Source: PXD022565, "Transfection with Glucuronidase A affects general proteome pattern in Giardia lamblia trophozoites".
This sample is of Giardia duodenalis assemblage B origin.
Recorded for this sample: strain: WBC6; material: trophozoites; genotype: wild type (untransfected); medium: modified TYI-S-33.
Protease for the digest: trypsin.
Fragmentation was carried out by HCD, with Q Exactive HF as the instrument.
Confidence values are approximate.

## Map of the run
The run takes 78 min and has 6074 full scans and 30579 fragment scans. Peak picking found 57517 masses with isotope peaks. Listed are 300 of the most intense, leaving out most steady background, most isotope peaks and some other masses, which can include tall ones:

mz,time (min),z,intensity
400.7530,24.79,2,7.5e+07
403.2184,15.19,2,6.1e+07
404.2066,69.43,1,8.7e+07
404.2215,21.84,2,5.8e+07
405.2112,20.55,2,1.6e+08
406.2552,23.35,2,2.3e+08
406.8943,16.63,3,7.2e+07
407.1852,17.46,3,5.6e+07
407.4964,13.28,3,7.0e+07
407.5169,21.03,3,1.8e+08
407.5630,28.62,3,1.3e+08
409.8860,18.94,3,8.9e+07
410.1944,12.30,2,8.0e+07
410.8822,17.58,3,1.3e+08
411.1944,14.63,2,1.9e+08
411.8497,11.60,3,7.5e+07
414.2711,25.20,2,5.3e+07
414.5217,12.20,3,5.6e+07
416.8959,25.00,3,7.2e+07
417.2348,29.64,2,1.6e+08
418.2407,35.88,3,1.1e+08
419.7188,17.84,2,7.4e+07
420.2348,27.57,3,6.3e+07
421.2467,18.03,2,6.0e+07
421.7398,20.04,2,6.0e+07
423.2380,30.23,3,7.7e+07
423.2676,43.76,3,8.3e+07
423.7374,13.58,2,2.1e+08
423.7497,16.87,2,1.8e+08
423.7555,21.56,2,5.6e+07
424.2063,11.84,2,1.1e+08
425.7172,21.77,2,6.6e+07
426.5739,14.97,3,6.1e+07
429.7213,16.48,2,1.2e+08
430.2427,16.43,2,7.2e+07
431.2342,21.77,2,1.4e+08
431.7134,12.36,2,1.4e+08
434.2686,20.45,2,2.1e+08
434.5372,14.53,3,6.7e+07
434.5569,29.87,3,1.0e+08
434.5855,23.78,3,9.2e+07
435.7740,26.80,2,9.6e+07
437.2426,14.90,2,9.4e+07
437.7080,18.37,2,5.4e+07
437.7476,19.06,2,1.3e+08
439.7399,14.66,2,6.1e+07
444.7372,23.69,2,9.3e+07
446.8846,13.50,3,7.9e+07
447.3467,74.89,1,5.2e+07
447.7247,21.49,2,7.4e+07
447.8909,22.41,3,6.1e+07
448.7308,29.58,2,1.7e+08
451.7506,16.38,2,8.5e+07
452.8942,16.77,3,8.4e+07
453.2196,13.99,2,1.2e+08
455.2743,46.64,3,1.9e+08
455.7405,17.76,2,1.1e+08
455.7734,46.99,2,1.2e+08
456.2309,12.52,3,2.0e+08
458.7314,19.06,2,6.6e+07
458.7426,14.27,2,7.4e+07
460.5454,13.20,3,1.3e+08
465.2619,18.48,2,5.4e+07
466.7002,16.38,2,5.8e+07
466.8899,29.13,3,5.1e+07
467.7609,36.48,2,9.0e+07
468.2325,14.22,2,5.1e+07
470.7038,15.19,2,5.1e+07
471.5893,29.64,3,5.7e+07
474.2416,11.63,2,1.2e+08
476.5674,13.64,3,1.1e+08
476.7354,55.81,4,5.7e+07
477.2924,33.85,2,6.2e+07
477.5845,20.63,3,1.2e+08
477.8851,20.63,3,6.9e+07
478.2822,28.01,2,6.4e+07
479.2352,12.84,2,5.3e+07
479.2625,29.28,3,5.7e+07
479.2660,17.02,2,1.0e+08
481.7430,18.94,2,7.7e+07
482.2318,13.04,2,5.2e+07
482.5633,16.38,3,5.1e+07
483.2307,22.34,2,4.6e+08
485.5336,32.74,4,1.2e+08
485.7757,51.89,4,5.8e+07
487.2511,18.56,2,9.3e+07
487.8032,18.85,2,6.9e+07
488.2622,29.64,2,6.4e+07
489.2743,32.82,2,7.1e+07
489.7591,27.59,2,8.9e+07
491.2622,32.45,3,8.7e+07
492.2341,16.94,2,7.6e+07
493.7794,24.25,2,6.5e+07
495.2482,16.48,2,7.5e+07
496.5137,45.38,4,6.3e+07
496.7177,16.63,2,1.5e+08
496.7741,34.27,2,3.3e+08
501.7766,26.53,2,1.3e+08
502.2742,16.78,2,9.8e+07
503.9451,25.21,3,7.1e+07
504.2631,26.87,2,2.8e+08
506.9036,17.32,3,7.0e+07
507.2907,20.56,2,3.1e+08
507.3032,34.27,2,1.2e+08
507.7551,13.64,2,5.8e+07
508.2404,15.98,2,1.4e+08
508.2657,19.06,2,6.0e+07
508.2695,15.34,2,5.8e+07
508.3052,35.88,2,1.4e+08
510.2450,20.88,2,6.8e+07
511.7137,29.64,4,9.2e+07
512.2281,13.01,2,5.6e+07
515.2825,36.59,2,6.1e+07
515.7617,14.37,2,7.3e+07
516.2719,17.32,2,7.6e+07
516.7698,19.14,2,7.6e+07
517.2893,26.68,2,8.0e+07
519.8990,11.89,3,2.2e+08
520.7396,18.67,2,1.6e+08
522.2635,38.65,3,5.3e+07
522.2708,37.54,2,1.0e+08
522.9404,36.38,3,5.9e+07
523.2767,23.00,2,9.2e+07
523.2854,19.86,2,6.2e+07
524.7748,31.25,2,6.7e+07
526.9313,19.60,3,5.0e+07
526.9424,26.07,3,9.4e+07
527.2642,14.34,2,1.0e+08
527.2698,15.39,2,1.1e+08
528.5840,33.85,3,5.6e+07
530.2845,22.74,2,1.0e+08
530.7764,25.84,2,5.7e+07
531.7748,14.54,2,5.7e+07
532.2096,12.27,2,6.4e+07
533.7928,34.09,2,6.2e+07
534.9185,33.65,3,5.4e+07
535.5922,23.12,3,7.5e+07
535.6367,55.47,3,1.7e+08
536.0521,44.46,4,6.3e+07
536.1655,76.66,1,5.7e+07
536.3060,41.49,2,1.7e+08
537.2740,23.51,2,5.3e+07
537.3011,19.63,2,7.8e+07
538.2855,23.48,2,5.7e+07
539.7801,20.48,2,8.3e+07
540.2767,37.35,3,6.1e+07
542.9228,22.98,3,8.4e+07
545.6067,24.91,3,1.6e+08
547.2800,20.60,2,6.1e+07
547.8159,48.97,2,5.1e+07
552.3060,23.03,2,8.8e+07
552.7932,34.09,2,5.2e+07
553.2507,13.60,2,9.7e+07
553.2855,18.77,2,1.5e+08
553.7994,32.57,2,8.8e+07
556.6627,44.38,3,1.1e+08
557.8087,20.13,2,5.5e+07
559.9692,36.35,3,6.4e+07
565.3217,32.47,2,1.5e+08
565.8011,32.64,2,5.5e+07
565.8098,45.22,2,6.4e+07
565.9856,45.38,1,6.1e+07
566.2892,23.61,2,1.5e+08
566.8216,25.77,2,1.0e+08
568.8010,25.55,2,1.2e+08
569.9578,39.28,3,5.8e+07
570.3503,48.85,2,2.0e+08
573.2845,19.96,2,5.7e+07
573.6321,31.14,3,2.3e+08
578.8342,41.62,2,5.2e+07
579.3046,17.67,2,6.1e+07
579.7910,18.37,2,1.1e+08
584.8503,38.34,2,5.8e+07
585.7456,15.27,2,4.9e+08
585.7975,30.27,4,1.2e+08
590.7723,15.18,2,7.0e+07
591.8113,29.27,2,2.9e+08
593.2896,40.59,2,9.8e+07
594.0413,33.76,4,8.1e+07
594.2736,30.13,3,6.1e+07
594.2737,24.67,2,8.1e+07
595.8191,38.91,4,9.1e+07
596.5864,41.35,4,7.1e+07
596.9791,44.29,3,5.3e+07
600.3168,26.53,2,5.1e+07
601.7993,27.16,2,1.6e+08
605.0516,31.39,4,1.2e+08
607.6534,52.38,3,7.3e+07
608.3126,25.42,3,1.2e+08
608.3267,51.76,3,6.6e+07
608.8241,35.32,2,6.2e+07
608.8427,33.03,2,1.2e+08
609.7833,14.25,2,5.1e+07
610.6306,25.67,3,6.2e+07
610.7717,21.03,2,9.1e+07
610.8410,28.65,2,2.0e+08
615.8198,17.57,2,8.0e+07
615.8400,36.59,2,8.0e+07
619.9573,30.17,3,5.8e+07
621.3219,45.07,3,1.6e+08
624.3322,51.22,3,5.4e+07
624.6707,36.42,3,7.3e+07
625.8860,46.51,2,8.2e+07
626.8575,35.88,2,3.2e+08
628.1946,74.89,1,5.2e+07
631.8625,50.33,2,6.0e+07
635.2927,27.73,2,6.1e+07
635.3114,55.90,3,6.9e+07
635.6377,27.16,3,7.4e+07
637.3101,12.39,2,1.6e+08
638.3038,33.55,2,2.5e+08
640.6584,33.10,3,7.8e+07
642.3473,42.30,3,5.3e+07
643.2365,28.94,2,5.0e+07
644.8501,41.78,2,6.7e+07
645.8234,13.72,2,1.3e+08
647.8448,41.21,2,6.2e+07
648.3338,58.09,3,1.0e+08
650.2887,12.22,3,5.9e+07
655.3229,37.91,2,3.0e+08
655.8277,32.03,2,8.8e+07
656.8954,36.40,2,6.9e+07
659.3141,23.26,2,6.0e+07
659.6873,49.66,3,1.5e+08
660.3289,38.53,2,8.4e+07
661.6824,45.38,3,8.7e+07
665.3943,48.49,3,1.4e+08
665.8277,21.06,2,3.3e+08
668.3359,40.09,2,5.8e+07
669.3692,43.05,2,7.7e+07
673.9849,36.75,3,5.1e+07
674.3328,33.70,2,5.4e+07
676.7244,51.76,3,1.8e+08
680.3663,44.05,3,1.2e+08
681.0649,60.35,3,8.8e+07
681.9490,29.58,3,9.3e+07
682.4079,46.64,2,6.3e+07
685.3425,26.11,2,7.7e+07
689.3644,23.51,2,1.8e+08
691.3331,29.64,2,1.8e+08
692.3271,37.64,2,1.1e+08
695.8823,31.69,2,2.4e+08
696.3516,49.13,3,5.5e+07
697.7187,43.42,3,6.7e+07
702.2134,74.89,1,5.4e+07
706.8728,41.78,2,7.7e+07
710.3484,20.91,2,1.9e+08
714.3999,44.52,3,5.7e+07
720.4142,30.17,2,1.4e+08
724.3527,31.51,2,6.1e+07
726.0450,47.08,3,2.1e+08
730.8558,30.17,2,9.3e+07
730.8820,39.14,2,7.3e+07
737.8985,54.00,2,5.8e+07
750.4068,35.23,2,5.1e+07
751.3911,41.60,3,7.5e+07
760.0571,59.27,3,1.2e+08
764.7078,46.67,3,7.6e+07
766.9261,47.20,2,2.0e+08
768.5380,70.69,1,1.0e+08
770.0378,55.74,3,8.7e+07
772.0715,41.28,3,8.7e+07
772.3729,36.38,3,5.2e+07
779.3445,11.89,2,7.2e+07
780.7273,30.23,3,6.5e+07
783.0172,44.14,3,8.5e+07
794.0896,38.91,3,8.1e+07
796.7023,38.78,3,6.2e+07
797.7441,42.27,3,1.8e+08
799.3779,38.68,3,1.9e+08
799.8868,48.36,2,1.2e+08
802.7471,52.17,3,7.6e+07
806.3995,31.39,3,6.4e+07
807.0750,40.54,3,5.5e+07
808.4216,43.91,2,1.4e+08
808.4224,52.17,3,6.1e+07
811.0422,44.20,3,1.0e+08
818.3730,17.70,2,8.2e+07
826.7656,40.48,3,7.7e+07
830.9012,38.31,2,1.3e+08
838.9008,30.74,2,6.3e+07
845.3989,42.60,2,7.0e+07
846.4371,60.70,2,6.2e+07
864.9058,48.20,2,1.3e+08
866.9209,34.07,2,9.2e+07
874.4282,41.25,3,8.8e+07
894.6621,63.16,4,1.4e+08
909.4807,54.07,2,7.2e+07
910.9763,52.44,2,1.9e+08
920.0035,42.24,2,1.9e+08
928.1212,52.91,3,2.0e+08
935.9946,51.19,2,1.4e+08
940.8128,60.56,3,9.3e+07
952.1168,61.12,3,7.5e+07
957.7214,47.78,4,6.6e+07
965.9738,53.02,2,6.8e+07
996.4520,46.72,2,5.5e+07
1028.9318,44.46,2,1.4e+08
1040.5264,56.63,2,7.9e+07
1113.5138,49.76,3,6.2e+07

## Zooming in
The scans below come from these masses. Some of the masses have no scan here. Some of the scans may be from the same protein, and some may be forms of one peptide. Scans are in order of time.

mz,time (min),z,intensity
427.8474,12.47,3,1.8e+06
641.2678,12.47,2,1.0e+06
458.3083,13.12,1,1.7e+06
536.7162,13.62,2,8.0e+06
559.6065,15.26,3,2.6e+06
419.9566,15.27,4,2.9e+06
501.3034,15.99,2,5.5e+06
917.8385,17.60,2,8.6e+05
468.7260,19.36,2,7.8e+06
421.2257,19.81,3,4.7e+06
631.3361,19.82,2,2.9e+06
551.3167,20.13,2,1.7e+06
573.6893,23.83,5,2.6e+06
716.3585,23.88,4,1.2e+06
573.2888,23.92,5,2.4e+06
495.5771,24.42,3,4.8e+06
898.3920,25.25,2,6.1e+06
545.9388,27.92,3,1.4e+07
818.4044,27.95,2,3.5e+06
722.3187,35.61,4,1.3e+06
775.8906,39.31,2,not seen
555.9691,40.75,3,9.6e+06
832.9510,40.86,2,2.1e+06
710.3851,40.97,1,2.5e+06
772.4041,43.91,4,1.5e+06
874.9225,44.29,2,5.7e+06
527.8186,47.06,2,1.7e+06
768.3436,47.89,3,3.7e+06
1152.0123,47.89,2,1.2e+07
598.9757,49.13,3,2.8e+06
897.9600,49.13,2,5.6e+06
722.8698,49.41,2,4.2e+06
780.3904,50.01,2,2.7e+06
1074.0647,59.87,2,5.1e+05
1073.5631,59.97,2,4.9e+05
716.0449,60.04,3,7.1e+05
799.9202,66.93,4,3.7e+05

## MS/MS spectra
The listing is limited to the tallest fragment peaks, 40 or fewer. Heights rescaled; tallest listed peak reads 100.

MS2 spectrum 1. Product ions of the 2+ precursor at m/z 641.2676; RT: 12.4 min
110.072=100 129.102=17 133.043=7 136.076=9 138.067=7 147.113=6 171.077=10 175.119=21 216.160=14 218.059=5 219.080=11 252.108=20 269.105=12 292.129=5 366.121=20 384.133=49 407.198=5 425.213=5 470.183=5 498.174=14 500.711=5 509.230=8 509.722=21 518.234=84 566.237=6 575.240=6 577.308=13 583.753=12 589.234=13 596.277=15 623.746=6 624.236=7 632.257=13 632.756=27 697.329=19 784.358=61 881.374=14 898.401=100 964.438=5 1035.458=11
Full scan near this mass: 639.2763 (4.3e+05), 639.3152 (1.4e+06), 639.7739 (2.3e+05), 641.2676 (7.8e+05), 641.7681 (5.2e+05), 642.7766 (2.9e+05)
Peptide call: DMHNSTGNSYR (confidence 0.99)
Matched peaks: 110.07 is imm(H), 136.08 is imm(Y), 175.12 is y1, 219.08 is a2, 252.11 is int(HN), 269.11 is int(MH), 366.12 is b3-H2O, 384.13 is b3, 425.21 is y3, 470.18 is a4, 498.17 is b4, 509.23 is y9-H2O++, 509.72 is y9-NH3++, 518.23 is y9++, 575.24 is y10-NH3++, 583.75 is y10++, 596.28 is y5, 632.26 is p-H2O++, 632.76 is p-NH3++, 697.33 is y6, 784.36 is y7, 881.37 is y8-NH3, 898.40 is y8, 1035.46 is y9

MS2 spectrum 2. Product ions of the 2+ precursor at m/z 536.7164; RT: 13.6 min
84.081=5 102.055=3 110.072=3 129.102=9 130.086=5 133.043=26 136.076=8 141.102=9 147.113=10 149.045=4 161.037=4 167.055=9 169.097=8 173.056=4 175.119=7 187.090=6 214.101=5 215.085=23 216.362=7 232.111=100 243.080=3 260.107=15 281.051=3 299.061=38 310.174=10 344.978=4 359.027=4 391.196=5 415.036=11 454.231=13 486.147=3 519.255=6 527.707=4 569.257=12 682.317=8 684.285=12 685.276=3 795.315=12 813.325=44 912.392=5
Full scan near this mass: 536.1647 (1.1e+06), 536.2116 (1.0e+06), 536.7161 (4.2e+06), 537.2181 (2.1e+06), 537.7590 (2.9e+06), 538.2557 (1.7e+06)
Peptide call: C(+57.02)VEDDGSYK (confidence 0.99)
Matched peaks: 84.08 is imm(K-NH3), 102.06 is imm(E), 129.10 is y1-H2O, 130.09 is y1-NH3, 133.04 is a1, 136.08 is imm(Y), 147.11 is y1, 173.06 is int(DG), 232.11 is a2, 260.11 is b2, 310.17 is y2, 454.23 is y4, 527.71 is p-H2O++, 569.26 is y5, 684.29 is y6, 795.32 is y7-H2O, 813.33 is y7, 912.39 is y8

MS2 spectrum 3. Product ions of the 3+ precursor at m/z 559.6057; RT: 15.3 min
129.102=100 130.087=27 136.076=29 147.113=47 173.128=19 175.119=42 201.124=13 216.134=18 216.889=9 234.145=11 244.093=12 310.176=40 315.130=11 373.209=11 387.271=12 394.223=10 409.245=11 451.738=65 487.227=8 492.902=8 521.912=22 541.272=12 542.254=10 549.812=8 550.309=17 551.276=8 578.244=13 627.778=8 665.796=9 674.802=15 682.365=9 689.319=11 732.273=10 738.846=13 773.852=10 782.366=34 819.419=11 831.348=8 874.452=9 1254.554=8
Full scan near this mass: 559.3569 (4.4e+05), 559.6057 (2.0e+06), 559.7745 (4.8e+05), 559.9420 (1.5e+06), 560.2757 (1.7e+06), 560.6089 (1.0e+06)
Peptide call: ISKENNGDHC(+57.02)IVYK (confidence 0.99)
Matched peaks: 129.10 is y1-H2O, 130.09 is y1-NH3, 136.08 is imm(Y), 147.11 is y1, 173.13 is a2, 201.12 is b2, 216.13 is int(SK), 244.09 is int(EN), 310.18 is y2, 409.25 is y3, 487.23 is y8-H2O++, 492.90 is y12+++, 521.91 is y13+++, 578.24 is b10++, 665.80 is y11-H2O++, 674.80 is y11++, 682.37 is y5, 738.85 is y12++, 773.85 is y13-NH3++, 782.37 is y13++, 819.42 is y6

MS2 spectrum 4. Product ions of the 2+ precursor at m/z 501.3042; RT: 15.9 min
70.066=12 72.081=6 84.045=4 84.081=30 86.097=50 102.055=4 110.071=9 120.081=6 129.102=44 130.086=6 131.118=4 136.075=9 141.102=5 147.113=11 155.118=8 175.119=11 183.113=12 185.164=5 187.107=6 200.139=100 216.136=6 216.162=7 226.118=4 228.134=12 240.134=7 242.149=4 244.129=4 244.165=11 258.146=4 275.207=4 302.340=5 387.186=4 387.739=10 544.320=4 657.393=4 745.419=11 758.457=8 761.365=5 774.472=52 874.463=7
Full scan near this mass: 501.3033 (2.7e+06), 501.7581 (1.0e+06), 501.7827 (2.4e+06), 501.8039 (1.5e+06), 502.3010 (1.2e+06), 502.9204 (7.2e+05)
Peptide call: NIPSTTLKK (confidence 0.90)
Matched peaks: 70.07 is imm(P), 84.08 is imm(K-NH3), 86.10 is imm(L/I), 129.10 is y1-H2O, 130.09 is y1-NH3, 147.11 is y1, 200.14 is a2, 228.13 is b2, 275.21 is y2, 387.19 is int(PSTT), 387.74 is y7++, 774.47 is y7

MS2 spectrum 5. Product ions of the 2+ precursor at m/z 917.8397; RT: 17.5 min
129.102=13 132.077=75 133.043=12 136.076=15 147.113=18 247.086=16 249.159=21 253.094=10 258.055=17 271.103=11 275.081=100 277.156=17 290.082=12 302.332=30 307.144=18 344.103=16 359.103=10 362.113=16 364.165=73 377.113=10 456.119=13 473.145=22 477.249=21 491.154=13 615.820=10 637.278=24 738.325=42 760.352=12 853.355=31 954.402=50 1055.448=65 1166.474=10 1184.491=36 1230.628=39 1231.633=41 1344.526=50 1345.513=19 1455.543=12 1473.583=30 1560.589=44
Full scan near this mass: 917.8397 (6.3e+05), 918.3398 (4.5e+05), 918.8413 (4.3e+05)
Peptide call: NC(+57.02)SEC(+57.02)ETTDTC(+57.02)IGC(+57.02)K (confidence 0.99)
Matched peaks: 129.10 is y1-H2O, 133.04 is imm(C(cam)), 147.11 is y1, 247.09 is a2, 258.06 is b2-NH3, 275.08 is b2, 290.08 is int(EC(+57.02)), 307.14 is y2, 344.10 is b3-H2O, 359.10 is int(C(+57.02)SE-H2O), 362.11 is b3, 364.17 is y3, 377.11 is int(C(+57.02)SE), 473.15 is b4-H2O, 477.25 is y4, 491.15 is b4, 637.28 is y5, 738.33 is y6, 853.36 is y7, 954.40 is y8, 1055.45 is y9, 1166.47 is y10-H2O, 1184.49 is y10, 1344.53 is y11, 1455.54 is y12-H2O, 1560.59 is y13

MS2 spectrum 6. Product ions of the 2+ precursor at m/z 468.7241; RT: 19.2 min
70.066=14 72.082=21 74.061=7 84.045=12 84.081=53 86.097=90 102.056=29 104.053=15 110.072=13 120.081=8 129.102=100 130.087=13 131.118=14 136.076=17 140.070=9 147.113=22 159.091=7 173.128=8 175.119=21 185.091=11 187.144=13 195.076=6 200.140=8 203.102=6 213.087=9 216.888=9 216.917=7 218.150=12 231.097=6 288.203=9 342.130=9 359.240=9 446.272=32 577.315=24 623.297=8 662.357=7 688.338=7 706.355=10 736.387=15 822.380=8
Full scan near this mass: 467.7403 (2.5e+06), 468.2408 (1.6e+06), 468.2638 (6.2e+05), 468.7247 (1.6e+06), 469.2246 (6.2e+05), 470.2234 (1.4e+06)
Peptide call: ETEMSALR (confidence 0.99)
Matched peaks: 74.06 is imm(T), 84.05 is imm(E-H2O), 86.10 is imm(L/I), 102.06 is a1, 104.05 is imm(M), 175.12 is y1, 203.10 is a2, 213.09 is b2-H2O, 231.10 is b2, 288.20 is y2, 342.13 is b3-H2O, 359.24 is y3, 446.27 is y4, 577.32 is y5, 688.34 is y6-H2O, 706.36 is y6

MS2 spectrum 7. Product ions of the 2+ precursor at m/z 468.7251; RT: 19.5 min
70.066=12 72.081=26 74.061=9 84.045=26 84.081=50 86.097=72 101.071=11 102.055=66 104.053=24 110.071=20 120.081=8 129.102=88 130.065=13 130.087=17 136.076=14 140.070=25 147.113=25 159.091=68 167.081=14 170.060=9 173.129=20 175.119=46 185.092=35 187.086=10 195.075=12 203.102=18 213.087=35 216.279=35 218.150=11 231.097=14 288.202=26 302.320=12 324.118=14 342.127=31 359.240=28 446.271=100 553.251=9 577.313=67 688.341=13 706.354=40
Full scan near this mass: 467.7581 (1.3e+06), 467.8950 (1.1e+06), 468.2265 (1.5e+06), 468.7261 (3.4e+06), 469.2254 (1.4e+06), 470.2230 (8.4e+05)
Same precursor as scan 6 and at about the same time. The peaks in common include that scan's b2, y1, y2, y3, y4, y5 and y6.
Peptide call: ETEMSALR (confidence 0.99)
Matched peaks: 74.06 is imm(T), 84.05 is imm(E-H2O), 86.10 is imm(L/I), 102.06 is a1, 104.05 is imm(M), 175.12 is y1, 203.10 is a2, 213.09 is b2-H2O, 231.10 is b2, 288.20 is y2, 342.13 is b3-H2O, 359.24 is y3, 446.27 is y4, 577.31 is y5, 688.34 is y6-H2O, 706.35 is y6

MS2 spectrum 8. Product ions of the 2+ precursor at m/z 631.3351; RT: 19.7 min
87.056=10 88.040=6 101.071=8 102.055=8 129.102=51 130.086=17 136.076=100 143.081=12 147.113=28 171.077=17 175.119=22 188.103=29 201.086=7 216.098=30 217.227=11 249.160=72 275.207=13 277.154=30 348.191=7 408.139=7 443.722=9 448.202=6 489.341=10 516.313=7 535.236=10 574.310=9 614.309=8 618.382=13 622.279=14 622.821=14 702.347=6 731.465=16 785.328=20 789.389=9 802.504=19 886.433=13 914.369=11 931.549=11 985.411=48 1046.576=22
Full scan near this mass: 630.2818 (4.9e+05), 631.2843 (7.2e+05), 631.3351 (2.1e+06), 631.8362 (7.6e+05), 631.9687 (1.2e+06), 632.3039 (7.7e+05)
Peptide call: NTDEALETIKK (confidence 0.99)
Matched peaks: 87.06 is a1, 88.04 is imm(D), 102.06 is imm(E), 129.10 is y1-H2O, 130.09 is y1-NH3, 147.11 is y1, 188.10 is a2, 216.10 is b2, 275.21 is y2, 489.34 is y4, 574.31 is y10++, 618.38 is y5, 622.82 is p-NH3++, 731.47 is y6, 802.50 is y7, 931.55 is y8, 1046.58 is y9
Likely interfering peptide: YLAEYSSGEDK, charge 2, m/z 631.28; its peaks: 277.15 is b2, 348.19 is b3, 448.20 is y4, 535.24 is y5, 785.33 is y7, 914.37 is y8, 985.41 is y9

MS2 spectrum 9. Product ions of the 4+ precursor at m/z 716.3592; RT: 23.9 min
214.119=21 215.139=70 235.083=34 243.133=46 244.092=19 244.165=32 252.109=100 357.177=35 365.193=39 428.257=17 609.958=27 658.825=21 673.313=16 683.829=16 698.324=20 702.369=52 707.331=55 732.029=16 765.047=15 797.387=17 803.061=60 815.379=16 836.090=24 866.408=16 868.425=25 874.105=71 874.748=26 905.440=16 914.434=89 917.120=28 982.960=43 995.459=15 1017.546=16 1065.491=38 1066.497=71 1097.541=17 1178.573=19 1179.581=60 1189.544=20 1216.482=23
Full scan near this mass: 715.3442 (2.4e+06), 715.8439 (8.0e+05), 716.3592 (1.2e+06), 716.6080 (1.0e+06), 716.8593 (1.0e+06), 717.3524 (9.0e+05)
Peptide call: LENVNVTKHPTESEDRPVDHYNLR (confidence 0.90)
Matched peaks: 214.12 is int(NV), 215.14 is a2, 243.13 is b2, 244.09 is int(EN), 357.18 is b3, 609.96 is y15+++, 702.37 is y5, 732.03 is y18+++, 765.05 is y19+++, 803.06 is y20+++, 815.38 is y13++, 836.09 is y21+++, 874.11 is y22+++, 905.44 is y15-H2O++, 914.43 is y15++, 917.12 is y23+++, 982.96 is y16++, 1017.55 is b9-H2O, 1097.54 is y18++

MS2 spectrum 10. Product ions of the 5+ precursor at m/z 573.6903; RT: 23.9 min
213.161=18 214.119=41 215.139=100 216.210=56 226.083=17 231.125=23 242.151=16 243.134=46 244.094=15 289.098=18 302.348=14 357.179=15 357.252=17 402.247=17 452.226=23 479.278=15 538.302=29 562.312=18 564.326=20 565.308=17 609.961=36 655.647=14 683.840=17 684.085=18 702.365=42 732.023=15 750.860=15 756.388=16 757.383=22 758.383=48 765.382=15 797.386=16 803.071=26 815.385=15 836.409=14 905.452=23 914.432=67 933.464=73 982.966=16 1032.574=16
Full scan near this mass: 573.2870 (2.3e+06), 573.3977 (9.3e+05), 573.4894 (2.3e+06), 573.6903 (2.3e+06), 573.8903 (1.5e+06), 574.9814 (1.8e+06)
Peptide call: LENVNVTKHPTESEDRPVDHYNLR picked at isotope +2 (confidence 0.90)
Matched peaks: 214.12 is int(NV), 215.14 is a2, 226.08 is int(EN-H2O), 243.13 is b2, 244.09 is int(EN), 357.18 is b3, 402.25 is y3, 565.31 is y4, 609.96 is y15+++, 655.65 is y16+++, 702.37 is y5, 732.02 is y18+++, 750.86 is y12++, 803.07 is y20+++, 815.39 is y13++, 914.43 is y15++, 982.97 is y16++

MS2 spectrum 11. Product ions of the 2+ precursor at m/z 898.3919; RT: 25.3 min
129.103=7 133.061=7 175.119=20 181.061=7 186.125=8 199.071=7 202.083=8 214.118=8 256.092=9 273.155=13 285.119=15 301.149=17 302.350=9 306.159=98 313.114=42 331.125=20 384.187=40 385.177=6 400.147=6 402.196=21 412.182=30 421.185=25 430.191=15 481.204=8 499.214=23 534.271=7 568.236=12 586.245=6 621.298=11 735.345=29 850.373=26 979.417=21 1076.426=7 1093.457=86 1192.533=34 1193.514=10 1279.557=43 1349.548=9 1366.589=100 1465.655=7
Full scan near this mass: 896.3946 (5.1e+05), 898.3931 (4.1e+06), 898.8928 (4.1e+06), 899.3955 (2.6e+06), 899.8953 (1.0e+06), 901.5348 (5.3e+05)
Peptide call: ESGGVSSVNEDNSIDMR (confidence 0.99)
Matched peaks: 175.12 is y1, 186.13 is int(VN-CO), 199.07 is b2-H2O, 202.08 is int(NS), 214.12 is int(VN), 256.09 is b3-H2O, 301.15 is int(SVN), 306.16 is y2, 313.11 is b4-H2O, 331.13 is b4, 402.20 is a5, 412.18 is b5-H2O, 421.19 is y3, 430.19 is b5, 481.20 is y8-H2O++, 499.21 is b6-H2O, 534.27 is y4, 586.25 is b7-H2O, 621.30 is y5, 735.35 is y6, 850.37 is y7, 979.42 is y8, 1076.43 is y9-NH3, 1093.46 is y9, 1192.53 is y10, 1279.56 is y11, 1366.59 is y12, 1465.66 is y13

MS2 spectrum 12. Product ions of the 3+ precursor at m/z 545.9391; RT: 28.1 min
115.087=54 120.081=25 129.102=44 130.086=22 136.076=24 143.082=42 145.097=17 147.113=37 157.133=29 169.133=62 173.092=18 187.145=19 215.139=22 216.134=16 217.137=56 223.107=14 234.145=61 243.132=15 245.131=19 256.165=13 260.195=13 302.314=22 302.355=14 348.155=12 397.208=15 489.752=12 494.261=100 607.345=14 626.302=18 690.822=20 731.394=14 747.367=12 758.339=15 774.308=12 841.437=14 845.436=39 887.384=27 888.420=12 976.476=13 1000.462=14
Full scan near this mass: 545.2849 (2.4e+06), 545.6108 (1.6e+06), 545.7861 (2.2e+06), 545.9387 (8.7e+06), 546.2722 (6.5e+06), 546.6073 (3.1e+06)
Peptide call: AAIEGSEHAYIPYSK (confidence 0.99)
Matched peaks: 115.09 is a2, 129.10 is y1-H2O, 130.09 is y1-NH3, 136.08 is imm(Y), 143.08 is b2, 147.11 is y1, 215.14 is int(IE-CO), 216.13 is y2-H2O, 234.15 is y2, 243.13 is int(IE), 256.17 is b3, 348.16 is int(PYS), 397.21 is y3, 489.75 is y8++, 494.26 is y4, 607.35 is y5, 626.30 is y11++, 690.82 is y12++, 747.37 is y13++, 841.44 is y7

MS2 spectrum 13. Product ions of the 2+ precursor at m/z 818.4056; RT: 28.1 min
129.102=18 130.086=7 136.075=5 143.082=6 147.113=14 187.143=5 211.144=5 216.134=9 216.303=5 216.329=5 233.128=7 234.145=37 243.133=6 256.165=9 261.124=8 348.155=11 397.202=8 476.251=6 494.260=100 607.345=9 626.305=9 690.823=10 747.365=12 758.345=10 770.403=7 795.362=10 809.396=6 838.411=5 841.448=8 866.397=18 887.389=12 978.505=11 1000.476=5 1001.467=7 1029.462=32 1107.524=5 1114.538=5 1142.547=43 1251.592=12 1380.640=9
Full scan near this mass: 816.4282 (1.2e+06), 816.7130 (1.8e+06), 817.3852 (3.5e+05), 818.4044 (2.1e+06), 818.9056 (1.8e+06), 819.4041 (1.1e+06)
Same neutral mass as scan 12, in a different charge state and at about the same time. Recurring here: that scan's y2, y3, y4, y5, y7, y11++, y12++ and y13++.
Peptide call: AAIEGSEHAYIPYSK (confidence 0.99)
Matched peaks: 129.10 is y1-H2O, 130.09 is y1-NH3, 136.08 is imm(Y), 143.08 is b2, 147.11 is y1, 211.14 is int(IP), 216.13 is y2-H2O, 233.13 is int(PY-CO), 234.15 is y2, 243.13 is int(IE), 256.17 is b3, 261.12 is int(PY), 348.16 is int(PYS), 397.20 is y3, 476.25 is y4-H2O, 494.26 is y4, 607.35 is y5, 626.31 is y11++, 690.82 is y12++, 747.37 is y13++, 770.40 is y6, 795.36 is b8, 809.40 is p-H2O++, 841.45 is y7, 866.40 is b9, 978.51 is y8, 1001.47 is a10, 1029.46 is b10, 1142.55 is b11, 1251.59 is y11, 1380.64 is y12

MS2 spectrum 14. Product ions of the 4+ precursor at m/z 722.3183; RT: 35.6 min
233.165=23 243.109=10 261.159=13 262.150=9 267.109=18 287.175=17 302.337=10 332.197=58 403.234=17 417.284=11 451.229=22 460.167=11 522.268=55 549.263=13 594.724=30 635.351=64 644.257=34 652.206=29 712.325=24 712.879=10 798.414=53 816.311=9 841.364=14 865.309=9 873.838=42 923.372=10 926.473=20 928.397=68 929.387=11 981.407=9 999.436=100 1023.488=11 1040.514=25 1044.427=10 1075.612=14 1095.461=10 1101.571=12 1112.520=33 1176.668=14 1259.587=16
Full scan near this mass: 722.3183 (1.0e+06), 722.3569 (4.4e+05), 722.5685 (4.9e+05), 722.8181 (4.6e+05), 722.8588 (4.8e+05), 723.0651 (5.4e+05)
Peptide call: HGC(+57.02)HC(+57.02)PPNNNVTQDDVNQYLAFER picked at isotope +1 (confidence 0.90)
Matched peaks: 243.11 is int(NQ), 332.20 is int(LAF), 451.23 is y3, 460.17 is int(TQDD), 522.27 is y4, 594.72 is b10++, 635.35 is y5, 644.26 is b11++, 652.21 is b5, 798.41 is y6, 873.84 is b15++, 923.37 is b16++, 926.47 is y7, 1023.49 is y8-NH3, 1040.51 is y8, 1044.43 is b18++

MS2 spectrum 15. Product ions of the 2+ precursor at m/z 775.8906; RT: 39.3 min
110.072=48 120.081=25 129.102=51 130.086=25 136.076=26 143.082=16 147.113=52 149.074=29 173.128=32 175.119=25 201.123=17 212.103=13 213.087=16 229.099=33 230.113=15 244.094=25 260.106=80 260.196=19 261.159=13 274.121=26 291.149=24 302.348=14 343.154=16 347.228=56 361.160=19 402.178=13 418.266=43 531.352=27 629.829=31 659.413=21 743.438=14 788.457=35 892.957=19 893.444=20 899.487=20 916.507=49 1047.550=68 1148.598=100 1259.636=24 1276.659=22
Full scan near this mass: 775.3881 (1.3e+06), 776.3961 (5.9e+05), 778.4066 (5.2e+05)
Peptide call: AAMQTMQEQLASLK picked at isotope +1 (confidence 0.99)
Matched peaks: 129.10 is y1-H2O, 130.09 is y1-NH3, 143.08 is b2, 147.11 is y1, 173.13 is int(SL-CO), 201.12 is int(SL), 212.10 is int(QT-H2O), 230.11 is int(QT), 260.11 is int(MQ), 260.20 is y2, 274.12 is b3, 347.23 is y3, 402.18 is b4, 418.27 is y4, 531.35 is y5, 629.83 is y11-H2O++, 659.41 is y6, 788.46 is y7, 899.49 is y8-NH3, 916.51 is y8, 1047.55 is y9, 1148.60 is y10, 1259.64 is y11-NH3, 1276.66 is y11

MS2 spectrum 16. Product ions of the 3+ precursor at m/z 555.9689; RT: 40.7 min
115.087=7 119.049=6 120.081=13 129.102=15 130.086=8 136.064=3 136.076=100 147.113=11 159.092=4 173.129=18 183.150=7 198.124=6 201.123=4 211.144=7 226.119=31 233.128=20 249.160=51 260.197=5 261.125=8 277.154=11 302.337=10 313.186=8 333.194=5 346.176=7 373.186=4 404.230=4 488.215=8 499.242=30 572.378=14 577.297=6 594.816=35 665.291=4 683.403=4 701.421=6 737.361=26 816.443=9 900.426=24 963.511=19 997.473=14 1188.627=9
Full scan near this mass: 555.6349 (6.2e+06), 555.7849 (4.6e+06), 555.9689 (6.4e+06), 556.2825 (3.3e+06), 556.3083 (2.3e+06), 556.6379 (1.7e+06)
Peptide call: YLSLPQFDEPSKLK picked at isotope +1 (confidence 0.99)
Matched peaks: 120.08 is imm(F), 129.10 is y1-H2O, 130.09 is y1-NH3, 136.08 is imm(Y), 147.11 is y1, 173.13 is int(LS-CO), 183.15 is int(LP-CO), 198.12 is int(PQ-CO), 201.12 is int(LS), 211.14 is int(LP), 226.12 is int(PQ), 249.16 is a2, 260.20 is y2, 277.15 is b2, 313.19 is int(PSK), 346.18 is b3-H2O, 373.19 is int(PQF), 488.22 is int(PQFD), 572.38 is y5, 594.82 is y10++, 683.40 is y6-H2O, 701.42 is y6, 816.44 is y7, 963.51 is y8, 1188.63 is y10

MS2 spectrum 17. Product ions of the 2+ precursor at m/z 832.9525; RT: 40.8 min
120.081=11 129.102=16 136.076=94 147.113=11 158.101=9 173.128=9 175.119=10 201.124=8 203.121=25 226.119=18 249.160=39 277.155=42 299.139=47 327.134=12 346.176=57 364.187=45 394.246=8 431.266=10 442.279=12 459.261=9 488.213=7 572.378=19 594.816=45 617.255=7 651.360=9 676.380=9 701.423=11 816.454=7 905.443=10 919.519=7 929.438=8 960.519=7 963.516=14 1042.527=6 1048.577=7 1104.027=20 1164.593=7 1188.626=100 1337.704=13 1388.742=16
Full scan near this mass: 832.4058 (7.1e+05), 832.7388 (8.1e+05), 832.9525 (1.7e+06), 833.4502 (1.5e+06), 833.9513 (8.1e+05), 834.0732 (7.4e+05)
Peptide call: YLSLPQFDEPSKLK (confidence 0.99)
Matched peaks: 120.08 is imm(F), 129.10 is y1-H2O, 136.08 is imm(Y), 147.11 is y1, 173.13 is int(LS-CO), 201.12 is int(LS), 226.12 is int(PQ), 249.16 is a2, 277.16 is b2, 346.18 is b3-H2O, 364.19 is b3, 459.26 is b4-H2O, 488.21 is int(PQFD), 572.38 is y5, 594.82 is y10++, 617.26 is int(PQFDE), 651.36 is y11++, 701.42 is y6, 816.45 is y7, 963.52 is y8, 1188.63 is y10, 1388.74 is y12

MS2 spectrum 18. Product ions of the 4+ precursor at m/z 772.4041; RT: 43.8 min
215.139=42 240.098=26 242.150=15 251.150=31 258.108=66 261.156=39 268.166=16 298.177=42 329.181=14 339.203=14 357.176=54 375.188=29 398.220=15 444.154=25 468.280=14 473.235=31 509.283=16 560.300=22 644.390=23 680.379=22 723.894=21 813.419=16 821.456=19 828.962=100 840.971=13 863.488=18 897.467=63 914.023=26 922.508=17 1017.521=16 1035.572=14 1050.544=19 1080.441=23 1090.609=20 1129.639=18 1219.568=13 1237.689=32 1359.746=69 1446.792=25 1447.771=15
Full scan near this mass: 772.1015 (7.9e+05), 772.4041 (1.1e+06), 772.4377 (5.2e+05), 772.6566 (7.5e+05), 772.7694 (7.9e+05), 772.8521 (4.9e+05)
Peptide call: HLKEELATLQEPAC(+57.02)DIGEVIRPLPDNK picked at isotope +1 (confidence 0.85)
Matched peaks: 251.15 is b2, 261.16 is y2, 444.15 is int(PAC(+57.02)D), 473.24 is y4, 509.28 is b9-H2O++, 813.42 is y14++, 821.46 is b7, 897.47 is y16++, 922.51 is b8, 1035.57 is b9, 1237.69 is y11

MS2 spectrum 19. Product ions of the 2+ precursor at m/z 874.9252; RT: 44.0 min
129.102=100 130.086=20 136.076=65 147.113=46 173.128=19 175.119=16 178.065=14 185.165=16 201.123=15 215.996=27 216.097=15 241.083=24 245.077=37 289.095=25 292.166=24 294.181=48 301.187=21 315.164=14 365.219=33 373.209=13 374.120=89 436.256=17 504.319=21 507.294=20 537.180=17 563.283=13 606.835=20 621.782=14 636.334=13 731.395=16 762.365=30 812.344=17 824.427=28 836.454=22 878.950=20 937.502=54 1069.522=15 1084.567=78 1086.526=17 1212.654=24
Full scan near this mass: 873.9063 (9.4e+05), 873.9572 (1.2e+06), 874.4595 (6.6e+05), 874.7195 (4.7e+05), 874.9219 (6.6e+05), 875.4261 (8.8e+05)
Peptide call: (+42.01)-SEDYKFTSIEAAAFK (confidence 0.99)
Matched peaks: 129.10 is y1-H2O, 130.09 is y1-NH3, 136.08 is imm(Y), 147.11 is y1, 173.13 is int(SI-CO), 201.12 is int(SI), 241.08 is b2-H2O, 245.08 is int(ED), 292.17 is int(YK), 294.18 is y2, 365.22 is y3, 374.12 is b3, 436.26 is y4, 507.29 is y5, 537.18 is b4, 606.84 is y11++, 621.78 is b10++, 636.33 is y6, 812.34 is b6, 836.45 is y8, 937.50 is y9, 1084.57 is y10, 1212.65 is y11

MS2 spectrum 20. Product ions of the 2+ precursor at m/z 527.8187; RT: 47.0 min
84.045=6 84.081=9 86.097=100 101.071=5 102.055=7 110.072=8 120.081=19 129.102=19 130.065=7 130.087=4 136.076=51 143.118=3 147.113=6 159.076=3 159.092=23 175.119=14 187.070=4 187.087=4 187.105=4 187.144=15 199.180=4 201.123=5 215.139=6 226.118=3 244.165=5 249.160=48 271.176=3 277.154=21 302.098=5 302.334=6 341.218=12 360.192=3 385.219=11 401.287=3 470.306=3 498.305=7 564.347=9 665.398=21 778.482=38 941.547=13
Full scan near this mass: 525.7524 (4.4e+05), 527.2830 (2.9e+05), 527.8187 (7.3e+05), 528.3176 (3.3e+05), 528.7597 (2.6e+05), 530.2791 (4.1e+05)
Peptide call: IYLTYLLR (confidence 0.99)
Matched peaks: 86.10 is imm(L/I), 136.08 is imm(Y), 175.12 is y1, 187.14 is int(LT-CO), 215.14 is int(LT), 249.16 is a2, 271.18 is y2-NH3, 277.15 is b2, 401.29 is y3, 564.35 is y4, 665.40 is y5, 778.48 is y6, 941.55 is y7

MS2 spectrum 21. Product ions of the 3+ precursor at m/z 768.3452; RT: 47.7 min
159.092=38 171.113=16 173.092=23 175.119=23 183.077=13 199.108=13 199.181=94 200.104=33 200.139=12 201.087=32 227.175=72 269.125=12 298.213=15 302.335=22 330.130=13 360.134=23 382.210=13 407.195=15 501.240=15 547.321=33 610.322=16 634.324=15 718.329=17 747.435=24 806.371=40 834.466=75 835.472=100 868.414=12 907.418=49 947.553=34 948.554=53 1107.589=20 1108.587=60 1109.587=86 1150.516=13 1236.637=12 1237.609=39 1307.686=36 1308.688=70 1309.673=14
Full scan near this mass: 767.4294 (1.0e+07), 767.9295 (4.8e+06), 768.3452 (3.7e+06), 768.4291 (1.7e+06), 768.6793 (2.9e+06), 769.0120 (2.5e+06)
Peptide call: AEEFDYIPTSGWTGDNIMEK (confidence 0.90)
Matched peaks: 159.09 is imm(W), 173.09 is a2, 183.08 is b2-H2O, 201.09 is b2, 330.13 is b3, 407.20 is y3, 634.32 is y5, 718.33 is y13++, 806.37 is y7, 907.42 is y8, 1150.52 is y10
Likely interfering peptide: LIAQC(+57.02)ISSITASLR, charge 2, m/z 766.93; its peaks: 175.12 is y1, 227.18 is b2, 298.21 is b3, 547.32 is y5, 747.44 is y7, 834.47 is y8, 947.55 is y9, 1107.59 is y10

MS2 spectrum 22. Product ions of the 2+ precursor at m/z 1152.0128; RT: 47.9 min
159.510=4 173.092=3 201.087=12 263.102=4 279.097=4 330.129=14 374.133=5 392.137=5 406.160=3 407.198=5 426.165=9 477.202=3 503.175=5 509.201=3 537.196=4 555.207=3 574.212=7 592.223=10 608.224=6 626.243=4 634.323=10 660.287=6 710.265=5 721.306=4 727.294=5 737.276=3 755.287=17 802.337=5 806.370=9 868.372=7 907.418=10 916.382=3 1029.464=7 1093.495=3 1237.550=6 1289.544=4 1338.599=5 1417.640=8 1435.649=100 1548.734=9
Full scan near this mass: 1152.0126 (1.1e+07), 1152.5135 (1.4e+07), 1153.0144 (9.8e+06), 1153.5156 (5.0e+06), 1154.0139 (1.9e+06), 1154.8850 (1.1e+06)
Same neutral mass as scan 21, at another charge and at about the same time. Shared peaks include scan 21's b2, b3, y3, y5, y7 and y8.
Peptide call: AEEFDYIPTSGWTGDNIMEK (confidence 0.99)
Matched peaks: 173.09 is a2, 201.09 is b2, 263.10 is int(FD), 279.10 is int(DY), 330.13 is b3, 406.16 is int(EEF), 407.20 is y3, 426.17 is int(FDY), 477.20 is b4, 555.21 is int(EFDY), 574.21 is b5-H2O, 592.22 is b5, 634.32 is y5, 727.29 is a6, 737.28 is b6-H2O, 755.29 is b6, 806.37 is y7, 868.37 is b7, 907.42 is y8, 1093.50 is y9, 1237.55 is y11, 1338.60 is y12, 1417.64 is y13-H2O, 1435.65 is y13, 1548.73 is y14

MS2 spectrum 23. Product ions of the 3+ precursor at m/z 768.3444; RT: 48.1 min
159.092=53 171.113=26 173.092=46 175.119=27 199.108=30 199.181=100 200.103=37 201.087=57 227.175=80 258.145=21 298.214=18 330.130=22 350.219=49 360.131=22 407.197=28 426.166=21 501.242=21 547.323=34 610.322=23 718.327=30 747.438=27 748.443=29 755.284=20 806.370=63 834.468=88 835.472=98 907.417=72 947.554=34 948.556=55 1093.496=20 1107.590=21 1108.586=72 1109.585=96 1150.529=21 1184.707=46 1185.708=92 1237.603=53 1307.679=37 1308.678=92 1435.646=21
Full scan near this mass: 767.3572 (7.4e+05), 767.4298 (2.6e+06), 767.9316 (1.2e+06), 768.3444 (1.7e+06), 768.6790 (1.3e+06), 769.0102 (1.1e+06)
The same neutral mass as scan 22, in a different charge state and at about the same time. The peaks in common include scan 22's b2, b3, b6, y3, y7, y8, y9 and y13.
Peptide call: AEEFDYIPTSGWTGDNIMEK (confidence 0.90)
Matched peaks: 159.09 is imm(W), 173.09 is a2, 201.09 is b2, 258.15 is y2-H2O, 330.13 is b3, 407.20 is y3, 426.17 is int(FDY), 718.33 is y13++, 755.28 is b6, 806.37 is y7, 907.42 is y8, 1093.50 is y9, 1150.53 is y10, 1435.65 is y13
Likely interfering peptide: LIAQC(+57.02)ISSITASLR, charge 2, m/z 766.93; its peaks: 175.12 is y1, 227.18 is b2, 298.21 is b3, 547.32 is y5, 747.44 is y7, 834.47 is y8, 947.55 is y9

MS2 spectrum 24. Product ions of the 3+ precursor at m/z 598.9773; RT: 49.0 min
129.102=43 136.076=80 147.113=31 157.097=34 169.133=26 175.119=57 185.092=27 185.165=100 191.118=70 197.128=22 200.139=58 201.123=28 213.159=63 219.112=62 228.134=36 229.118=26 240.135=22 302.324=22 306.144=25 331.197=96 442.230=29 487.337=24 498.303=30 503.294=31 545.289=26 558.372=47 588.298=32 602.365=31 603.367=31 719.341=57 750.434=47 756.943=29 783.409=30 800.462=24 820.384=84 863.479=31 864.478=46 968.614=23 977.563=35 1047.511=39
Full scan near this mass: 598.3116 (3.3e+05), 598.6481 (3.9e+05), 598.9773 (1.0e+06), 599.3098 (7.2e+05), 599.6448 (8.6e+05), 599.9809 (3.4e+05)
Peptide call: LVVSAFMGGLTMQEPSK (confidence 0.90)
Matched peaks: 129.10 is y1-H2O, 147.11 is y1, 157.10 is y3-H2O++, 185.17 is a2, 213.16 is b2, 228.13 is int(GGL), 306.14 is int(SAF), 331.20 is y3, 442.23 is y4-H2O, 588.30 is y5, 719.34 is y6, 820.38 is y7, 1047.51 is y10

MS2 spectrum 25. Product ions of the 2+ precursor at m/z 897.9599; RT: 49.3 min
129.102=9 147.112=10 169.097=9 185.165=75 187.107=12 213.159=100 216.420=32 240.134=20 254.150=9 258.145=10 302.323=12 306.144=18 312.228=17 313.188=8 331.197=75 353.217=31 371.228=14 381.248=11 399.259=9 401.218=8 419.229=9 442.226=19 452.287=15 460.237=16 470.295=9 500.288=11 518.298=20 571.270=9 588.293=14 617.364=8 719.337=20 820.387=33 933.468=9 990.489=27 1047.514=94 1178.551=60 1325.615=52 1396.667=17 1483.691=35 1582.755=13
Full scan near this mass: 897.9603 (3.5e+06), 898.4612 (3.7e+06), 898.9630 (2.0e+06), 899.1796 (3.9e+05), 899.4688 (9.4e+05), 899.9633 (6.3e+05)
Same neutral mass as scan 24, at another charge and at about the same time. Shared peaks include scan 24's b2, y1, y3, y5, y6, y7 and y10.
Peptide call: LVVSAFMGGLTMQEPSK (confidence 0.99)
Matched peaks: 129.10 is y1-H2O, 147.11 is y1, 169.10 is int(VS-H2O), 185.17 is a2, 187.11 is int(VS), 213.16 is b2, 240.13 is int(VSA-H2O), 258.15 is int(VSA), 306.14 is int(SAF), 312.23 is b3, 313.19 is y3-H2O, 331.20 is y3, 381.25 is b4-H2O, 399.26 is b4, 442.23 is y4-H2O, 452.29 is b5-H2O, 460.24 is y4, 470.30 is b5, 571.27 is y5-NH3, 588.29 is y5, 617.36 is b6, 719.34 is y6, 820.39 is y7, 933.47 is y8, 990.49 is y9, 1047.51 is y10, 1178.55 is y11, 1325.62 is y12, 1396.67 is y13, 1483.69 is y14, 1582.76 is y15

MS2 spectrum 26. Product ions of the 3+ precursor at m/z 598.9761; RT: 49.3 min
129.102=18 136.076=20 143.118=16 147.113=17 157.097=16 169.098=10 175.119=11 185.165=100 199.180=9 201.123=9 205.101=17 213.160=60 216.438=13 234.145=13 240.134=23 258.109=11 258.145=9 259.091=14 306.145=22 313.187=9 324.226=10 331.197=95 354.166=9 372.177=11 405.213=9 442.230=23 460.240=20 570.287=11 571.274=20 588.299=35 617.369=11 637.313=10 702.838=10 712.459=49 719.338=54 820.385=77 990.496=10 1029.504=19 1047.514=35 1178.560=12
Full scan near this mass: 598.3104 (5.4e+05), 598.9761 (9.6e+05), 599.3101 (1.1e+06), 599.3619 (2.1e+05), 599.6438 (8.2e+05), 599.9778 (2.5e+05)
Same neutral mass as scan 25, at another charge and at about the same time. Shared peaks include scan 25's y3, y4, y5, y6, y7, y9, y10 and y11.
Peptide call: LVVSAFMGGLTMQEPSK (confidence 0.99)
Matched peaks: 129.10 is y1-H2O, 147.11 is y1, 157.10 is y3-H2O++, 185.17 is a2, 213.16 is b2, 234.15 is y2, 240.13 is int(VSA-H2O), 258.11 is int(QE), 258.15 is int(VSA), 306.15 is int(SAF), 313.19 is y3-H2O, 331.20 is y3, 405.21 is int(VSAF), 442.23 is y4-H2O, 460.24 is y4, 570.29 is y5-H2O, 571.27 is y5-NH3, 588.30 is y5, 617.37 is b6, 719.34 is y6, 820.39 is y7, 990.50 is y9, 1029.50 is y10-H2O, 1047.51 is y10, 1178.56 is y11

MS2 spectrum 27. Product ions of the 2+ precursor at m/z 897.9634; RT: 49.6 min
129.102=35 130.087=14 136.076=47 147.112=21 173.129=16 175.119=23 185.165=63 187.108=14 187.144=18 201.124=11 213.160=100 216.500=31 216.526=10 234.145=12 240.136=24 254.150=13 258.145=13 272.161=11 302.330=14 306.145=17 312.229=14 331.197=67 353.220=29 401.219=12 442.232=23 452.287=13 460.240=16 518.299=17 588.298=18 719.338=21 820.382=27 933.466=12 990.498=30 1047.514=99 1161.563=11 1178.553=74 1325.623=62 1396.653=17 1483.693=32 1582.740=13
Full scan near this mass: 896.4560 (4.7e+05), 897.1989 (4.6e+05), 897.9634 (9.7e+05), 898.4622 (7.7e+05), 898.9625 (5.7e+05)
Same neutral mass as scan 24, in a different charge state. Shared peaks include that scan's b2, y1, y3, y5, y6, y7 and y10.
Peptide call: LVVSAFMGGLTMQEPSK (confidence 0.99)
Matched peaks: 129.10 is y1-H2O, 130.09 is y1-NH3, 147.11 is y1, 185.17 is a2, 187.11 is int(VS), 213.16 is b2, 234.15 is y2, 240.14 is int(VSA-H2O), 254.15 is int(GLT-H2O), 258.15 is int(VSA), 272.16 is int(GLT), 306.15 is int(SAF), 312.23 is b3, 331.20 is y3, 442.23 is y4-H2O, 452.29 is b5-H2O, 460.24 is y4, 588.30 is y5, 719.34 is y6, 820.38 is y7, 933.47 is y8, 990.50 is y9, 1047.51 is y10, 1178.55 is y11, 1325.62 is y12, 1396.65 is y13, 1483.69 is y14

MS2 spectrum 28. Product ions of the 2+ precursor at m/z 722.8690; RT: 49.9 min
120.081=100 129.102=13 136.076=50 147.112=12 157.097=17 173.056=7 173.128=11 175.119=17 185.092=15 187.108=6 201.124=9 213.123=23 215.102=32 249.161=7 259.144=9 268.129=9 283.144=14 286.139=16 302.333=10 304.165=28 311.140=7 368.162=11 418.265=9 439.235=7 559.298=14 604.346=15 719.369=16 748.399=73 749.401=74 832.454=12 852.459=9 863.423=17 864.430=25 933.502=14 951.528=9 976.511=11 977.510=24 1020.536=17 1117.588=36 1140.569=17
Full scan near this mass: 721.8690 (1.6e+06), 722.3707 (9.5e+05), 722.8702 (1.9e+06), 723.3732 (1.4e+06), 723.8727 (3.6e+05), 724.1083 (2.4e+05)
Peptide call: (+42.01)-AVDPSTIDWSALK (confidence 0.99)
Matched peaks: 129.10 is y1-H2O, 147.11 is y1, 213.12 is b2, 268.13 is int(PST-H2O), 286.14 is int(PST), 418.27 is y4, 559.30 is y10++, 604.35 is y5, 719.37 is y6, 832.45 is y7, 933.50 is y8, 1020.54 is y9, 1117.59 is y10
Likely interfering peptide: VGFYLDPLAYER, charge 2, m/z 721.87; its peaks: 157.10 is b2, 175.12 is y1, 304.17 is b3, 748.40 is y6, 863.42 is y7, 976.51 is b9

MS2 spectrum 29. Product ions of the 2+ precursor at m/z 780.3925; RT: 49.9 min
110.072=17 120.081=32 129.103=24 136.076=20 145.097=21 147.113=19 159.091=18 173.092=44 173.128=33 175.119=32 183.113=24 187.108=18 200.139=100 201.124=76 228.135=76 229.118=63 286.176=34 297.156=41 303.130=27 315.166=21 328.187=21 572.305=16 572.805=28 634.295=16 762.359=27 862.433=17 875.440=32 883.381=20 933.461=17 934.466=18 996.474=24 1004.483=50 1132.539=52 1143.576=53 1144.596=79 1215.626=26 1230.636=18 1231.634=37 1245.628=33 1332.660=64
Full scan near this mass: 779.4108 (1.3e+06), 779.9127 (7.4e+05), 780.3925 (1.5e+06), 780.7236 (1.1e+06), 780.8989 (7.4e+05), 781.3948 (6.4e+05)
Peptide call: NLSLQEINYYFR (confidence 0.99)
Matched peaks: 120.08 is imm(F), 136.08 is imm(Y), 173.13 is int(LS-CO), 175.12 is y1, 183.11 is int(LS-H2O), 200.14 is a2, 201.12 is int(LS), 228.14 is b2, 297.16 is b3-H2O, 315.17 is b3, 762.36 is y5, 875.44 is y6, 1004.48 is y7, 1132.54 is y8, 1245.63 is y9, 1332.66 is y10

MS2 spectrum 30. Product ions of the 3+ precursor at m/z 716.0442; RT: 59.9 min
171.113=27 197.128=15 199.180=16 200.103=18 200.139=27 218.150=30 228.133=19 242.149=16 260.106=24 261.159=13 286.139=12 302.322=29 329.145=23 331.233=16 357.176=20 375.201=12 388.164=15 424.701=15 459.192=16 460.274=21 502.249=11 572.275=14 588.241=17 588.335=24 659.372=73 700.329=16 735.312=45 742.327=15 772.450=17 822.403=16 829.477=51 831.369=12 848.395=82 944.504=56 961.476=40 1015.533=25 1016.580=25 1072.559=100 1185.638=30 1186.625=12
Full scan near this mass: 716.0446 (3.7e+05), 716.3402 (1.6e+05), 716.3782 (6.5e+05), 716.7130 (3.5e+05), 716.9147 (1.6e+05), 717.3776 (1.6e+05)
Peptide call: MQQAEFLIIGADGLAQEIAK (confidence 0.99)
Matched peaks: 171.11 is int(IG), 200.10 is int(QA), 200.14 is y2-H2O, 218.15 is y2, 242.15 is int(IGA), 260.11 is b2, 261.16 is int(FL), 286.14 is int(DGL), 329.15 is int(QAE), 331.23 is y3, 357.18 is int(IGAD), 388.16 is b3, 460.27 is y4, 588.24 is b5, 588.34 is y5, 659.37 is y6, 735.31 is b6, 772.45 is y7, 829.48 is y8, 831.37 is b7-NH3, 848.40 is b7, 944.50 is y9, 961.48 is b8, 1015.53 is y10, 1072.56 is y11, 1185.64 is y12

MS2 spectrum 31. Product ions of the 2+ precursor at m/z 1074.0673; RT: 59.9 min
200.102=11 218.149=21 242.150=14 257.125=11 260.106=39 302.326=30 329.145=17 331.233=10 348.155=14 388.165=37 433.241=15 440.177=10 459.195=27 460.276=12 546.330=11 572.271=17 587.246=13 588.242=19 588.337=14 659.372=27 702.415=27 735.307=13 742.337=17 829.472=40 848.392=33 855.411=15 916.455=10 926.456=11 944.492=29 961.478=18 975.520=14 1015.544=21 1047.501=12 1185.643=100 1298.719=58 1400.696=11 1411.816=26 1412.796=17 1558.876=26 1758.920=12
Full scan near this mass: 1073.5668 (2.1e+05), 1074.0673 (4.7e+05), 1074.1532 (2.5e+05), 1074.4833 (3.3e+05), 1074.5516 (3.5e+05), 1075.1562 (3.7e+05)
Peptide call: MQQAEFLIIGADGLAQEIAK picked at isotope +1 (confidence 0.99)
Matched peaks: 200.10 is int(QA), 218.15 is y2, 242.15 is int(IGA), 257.13 is int(QQ), 260.11 is b2, 329.15 is int(QAE), 331.23 is y3, 348.16 is int(AEF), 388.17 is b3, 459.20 is b4, 460.28 is y4, 588.24 is b5, 588.34 is y5, 659.37 is y6, 735.31 is b6, 829.47 is y8, 848.39 is b7, 944.49 is y9, 961.48 is b8, 1015.54 is y10, 1185.64 is y12, 1298.72 is y13, 1411.82 is y14, 1558.88 is y15

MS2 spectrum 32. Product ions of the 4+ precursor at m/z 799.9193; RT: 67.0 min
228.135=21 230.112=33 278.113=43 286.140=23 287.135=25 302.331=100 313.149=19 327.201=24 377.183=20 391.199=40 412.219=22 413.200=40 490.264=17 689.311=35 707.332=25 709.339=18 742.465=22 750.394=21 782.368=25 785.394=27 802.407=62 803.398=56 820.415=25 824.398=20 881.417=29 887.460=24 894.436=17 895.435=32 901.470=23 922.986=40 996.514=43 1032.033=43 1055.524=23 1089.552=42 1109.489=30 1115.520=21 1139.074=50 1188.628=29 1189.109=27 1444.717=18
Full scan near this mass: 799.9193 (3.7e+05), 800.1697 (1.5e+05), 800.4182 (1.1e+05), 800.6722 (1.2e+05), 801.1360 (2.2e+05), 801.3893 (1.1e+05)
Peptide call: QTTVYNLVVDAFAFVRPHELIESVYER picked at isotope +1 (confidence 0.90)
Matched peaks: 228.14 is int(NL), 230.11 is b2, 278.11 is int(YN), 286.14 is int(VDA), 287.14 is y2-NH3, 313.15 is b3-H2O, 327.20 is int(NLV), 377.18 is int(VYN), 412.22 is b4-H2O, 413.20 is b4-NH3, 490.26 is int(VYNL), 689.31 is b6-H2O, 707.33 is b6, 782.37 is y6, 802.41 is b7-H2O, 803.40 is b7-NH3, 820.42 is b7, 887.46 is y14++, 895.44 is y7, 901.47 is b8-H2O, 922.99 is y15++, 996.51 is y16++, 1032.03 is y17++, 1089.55 is y18++, 1139.07 is y19++, 1188.63 is y20++

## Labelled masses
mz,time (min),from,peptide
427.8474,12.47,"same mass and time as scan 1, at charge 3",DMHNSTGNSYR
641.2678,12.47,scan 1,DMHNSTGNSYR
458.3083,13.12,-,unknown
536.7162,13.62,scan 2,C(+57.02)VEDDGSYK
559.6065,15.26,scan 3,ISKENNGDHC(+57.02)IVYK
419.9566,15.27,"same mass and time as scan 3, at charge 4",ISKENNGDHC(+57.02)IVYK
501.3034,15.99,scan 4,NIPSTTLKK
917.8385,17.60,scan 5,NC(+57.02)SEC(+57.02)ETTDTC(+57.02)IGC(+57.02)K
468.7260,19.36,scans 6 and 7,ETEMSALR
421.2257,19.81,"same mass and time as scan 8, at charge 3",NTDEALETIKK
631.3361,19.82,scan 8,NTDEALETIKK
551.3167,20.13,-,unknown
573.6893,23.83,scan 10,LENVNVTKHPTESEDRPVDHYNLR picked at isotope +2
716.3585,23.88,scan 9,LENVNVTKHPTESEDRPVDHYNLR
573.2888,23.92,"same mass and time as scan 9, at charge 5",LENVNVTKHPTESEDRPVDHYNLR
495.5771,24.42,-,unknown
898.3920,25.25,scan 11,ESGGVSSVNEDNSIDMR
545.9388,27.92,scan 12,AAIEGSEHAYIPYSK
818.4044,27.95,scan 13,AAIEGSEHAYIPYSK
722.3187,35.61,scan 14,HGC(+57.02)HC(+57.02)PPNNNVTQDDVNQYLAFER picked at isotope +1
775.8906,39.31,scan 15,AAMQTMQEQLASLK picked at isotope +1
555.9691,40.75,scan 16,YLSLPQFDEPSKLK picked at isotope +1
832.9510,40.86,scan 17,YLSLPQFDEPSKLK
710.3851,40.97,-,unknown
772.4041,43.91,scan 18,HLKEELATLQEPAC(+57.02)DIGEVIRPLPDNK picked at isotope +1
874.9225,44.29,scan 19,(+42.01)-SEDYKFTSIEAAAFK
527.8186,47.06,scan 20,IYLTYLLR
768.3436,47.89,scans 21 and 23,AEEFDYIPTSGWTGDNIMEK
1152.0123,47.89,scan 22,AEEFDYIPTSGWTGDNIMEK
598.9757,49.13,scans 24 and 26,LVVSAFMGGLTMQEPSK
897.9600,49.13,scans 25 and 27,LVVSAFMGGLTMQEPSK
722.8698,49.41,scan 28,(+42.01)-AVDPSTIDWSALK
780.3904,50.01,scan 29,NLSLQEINYYFR
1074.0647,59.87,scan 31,MQQAEFLIIGADGLAQEIAK picked at isotope +1
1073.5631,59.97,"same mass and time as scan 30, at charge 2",MQQAEFLIIGADGLAQEIAK
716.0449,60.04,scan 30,MQQAEFLIIGADGLAQEIAK
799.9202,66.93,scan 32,QTTVYNLVVDAFAFVRPHELIESVYER picked at isotope +1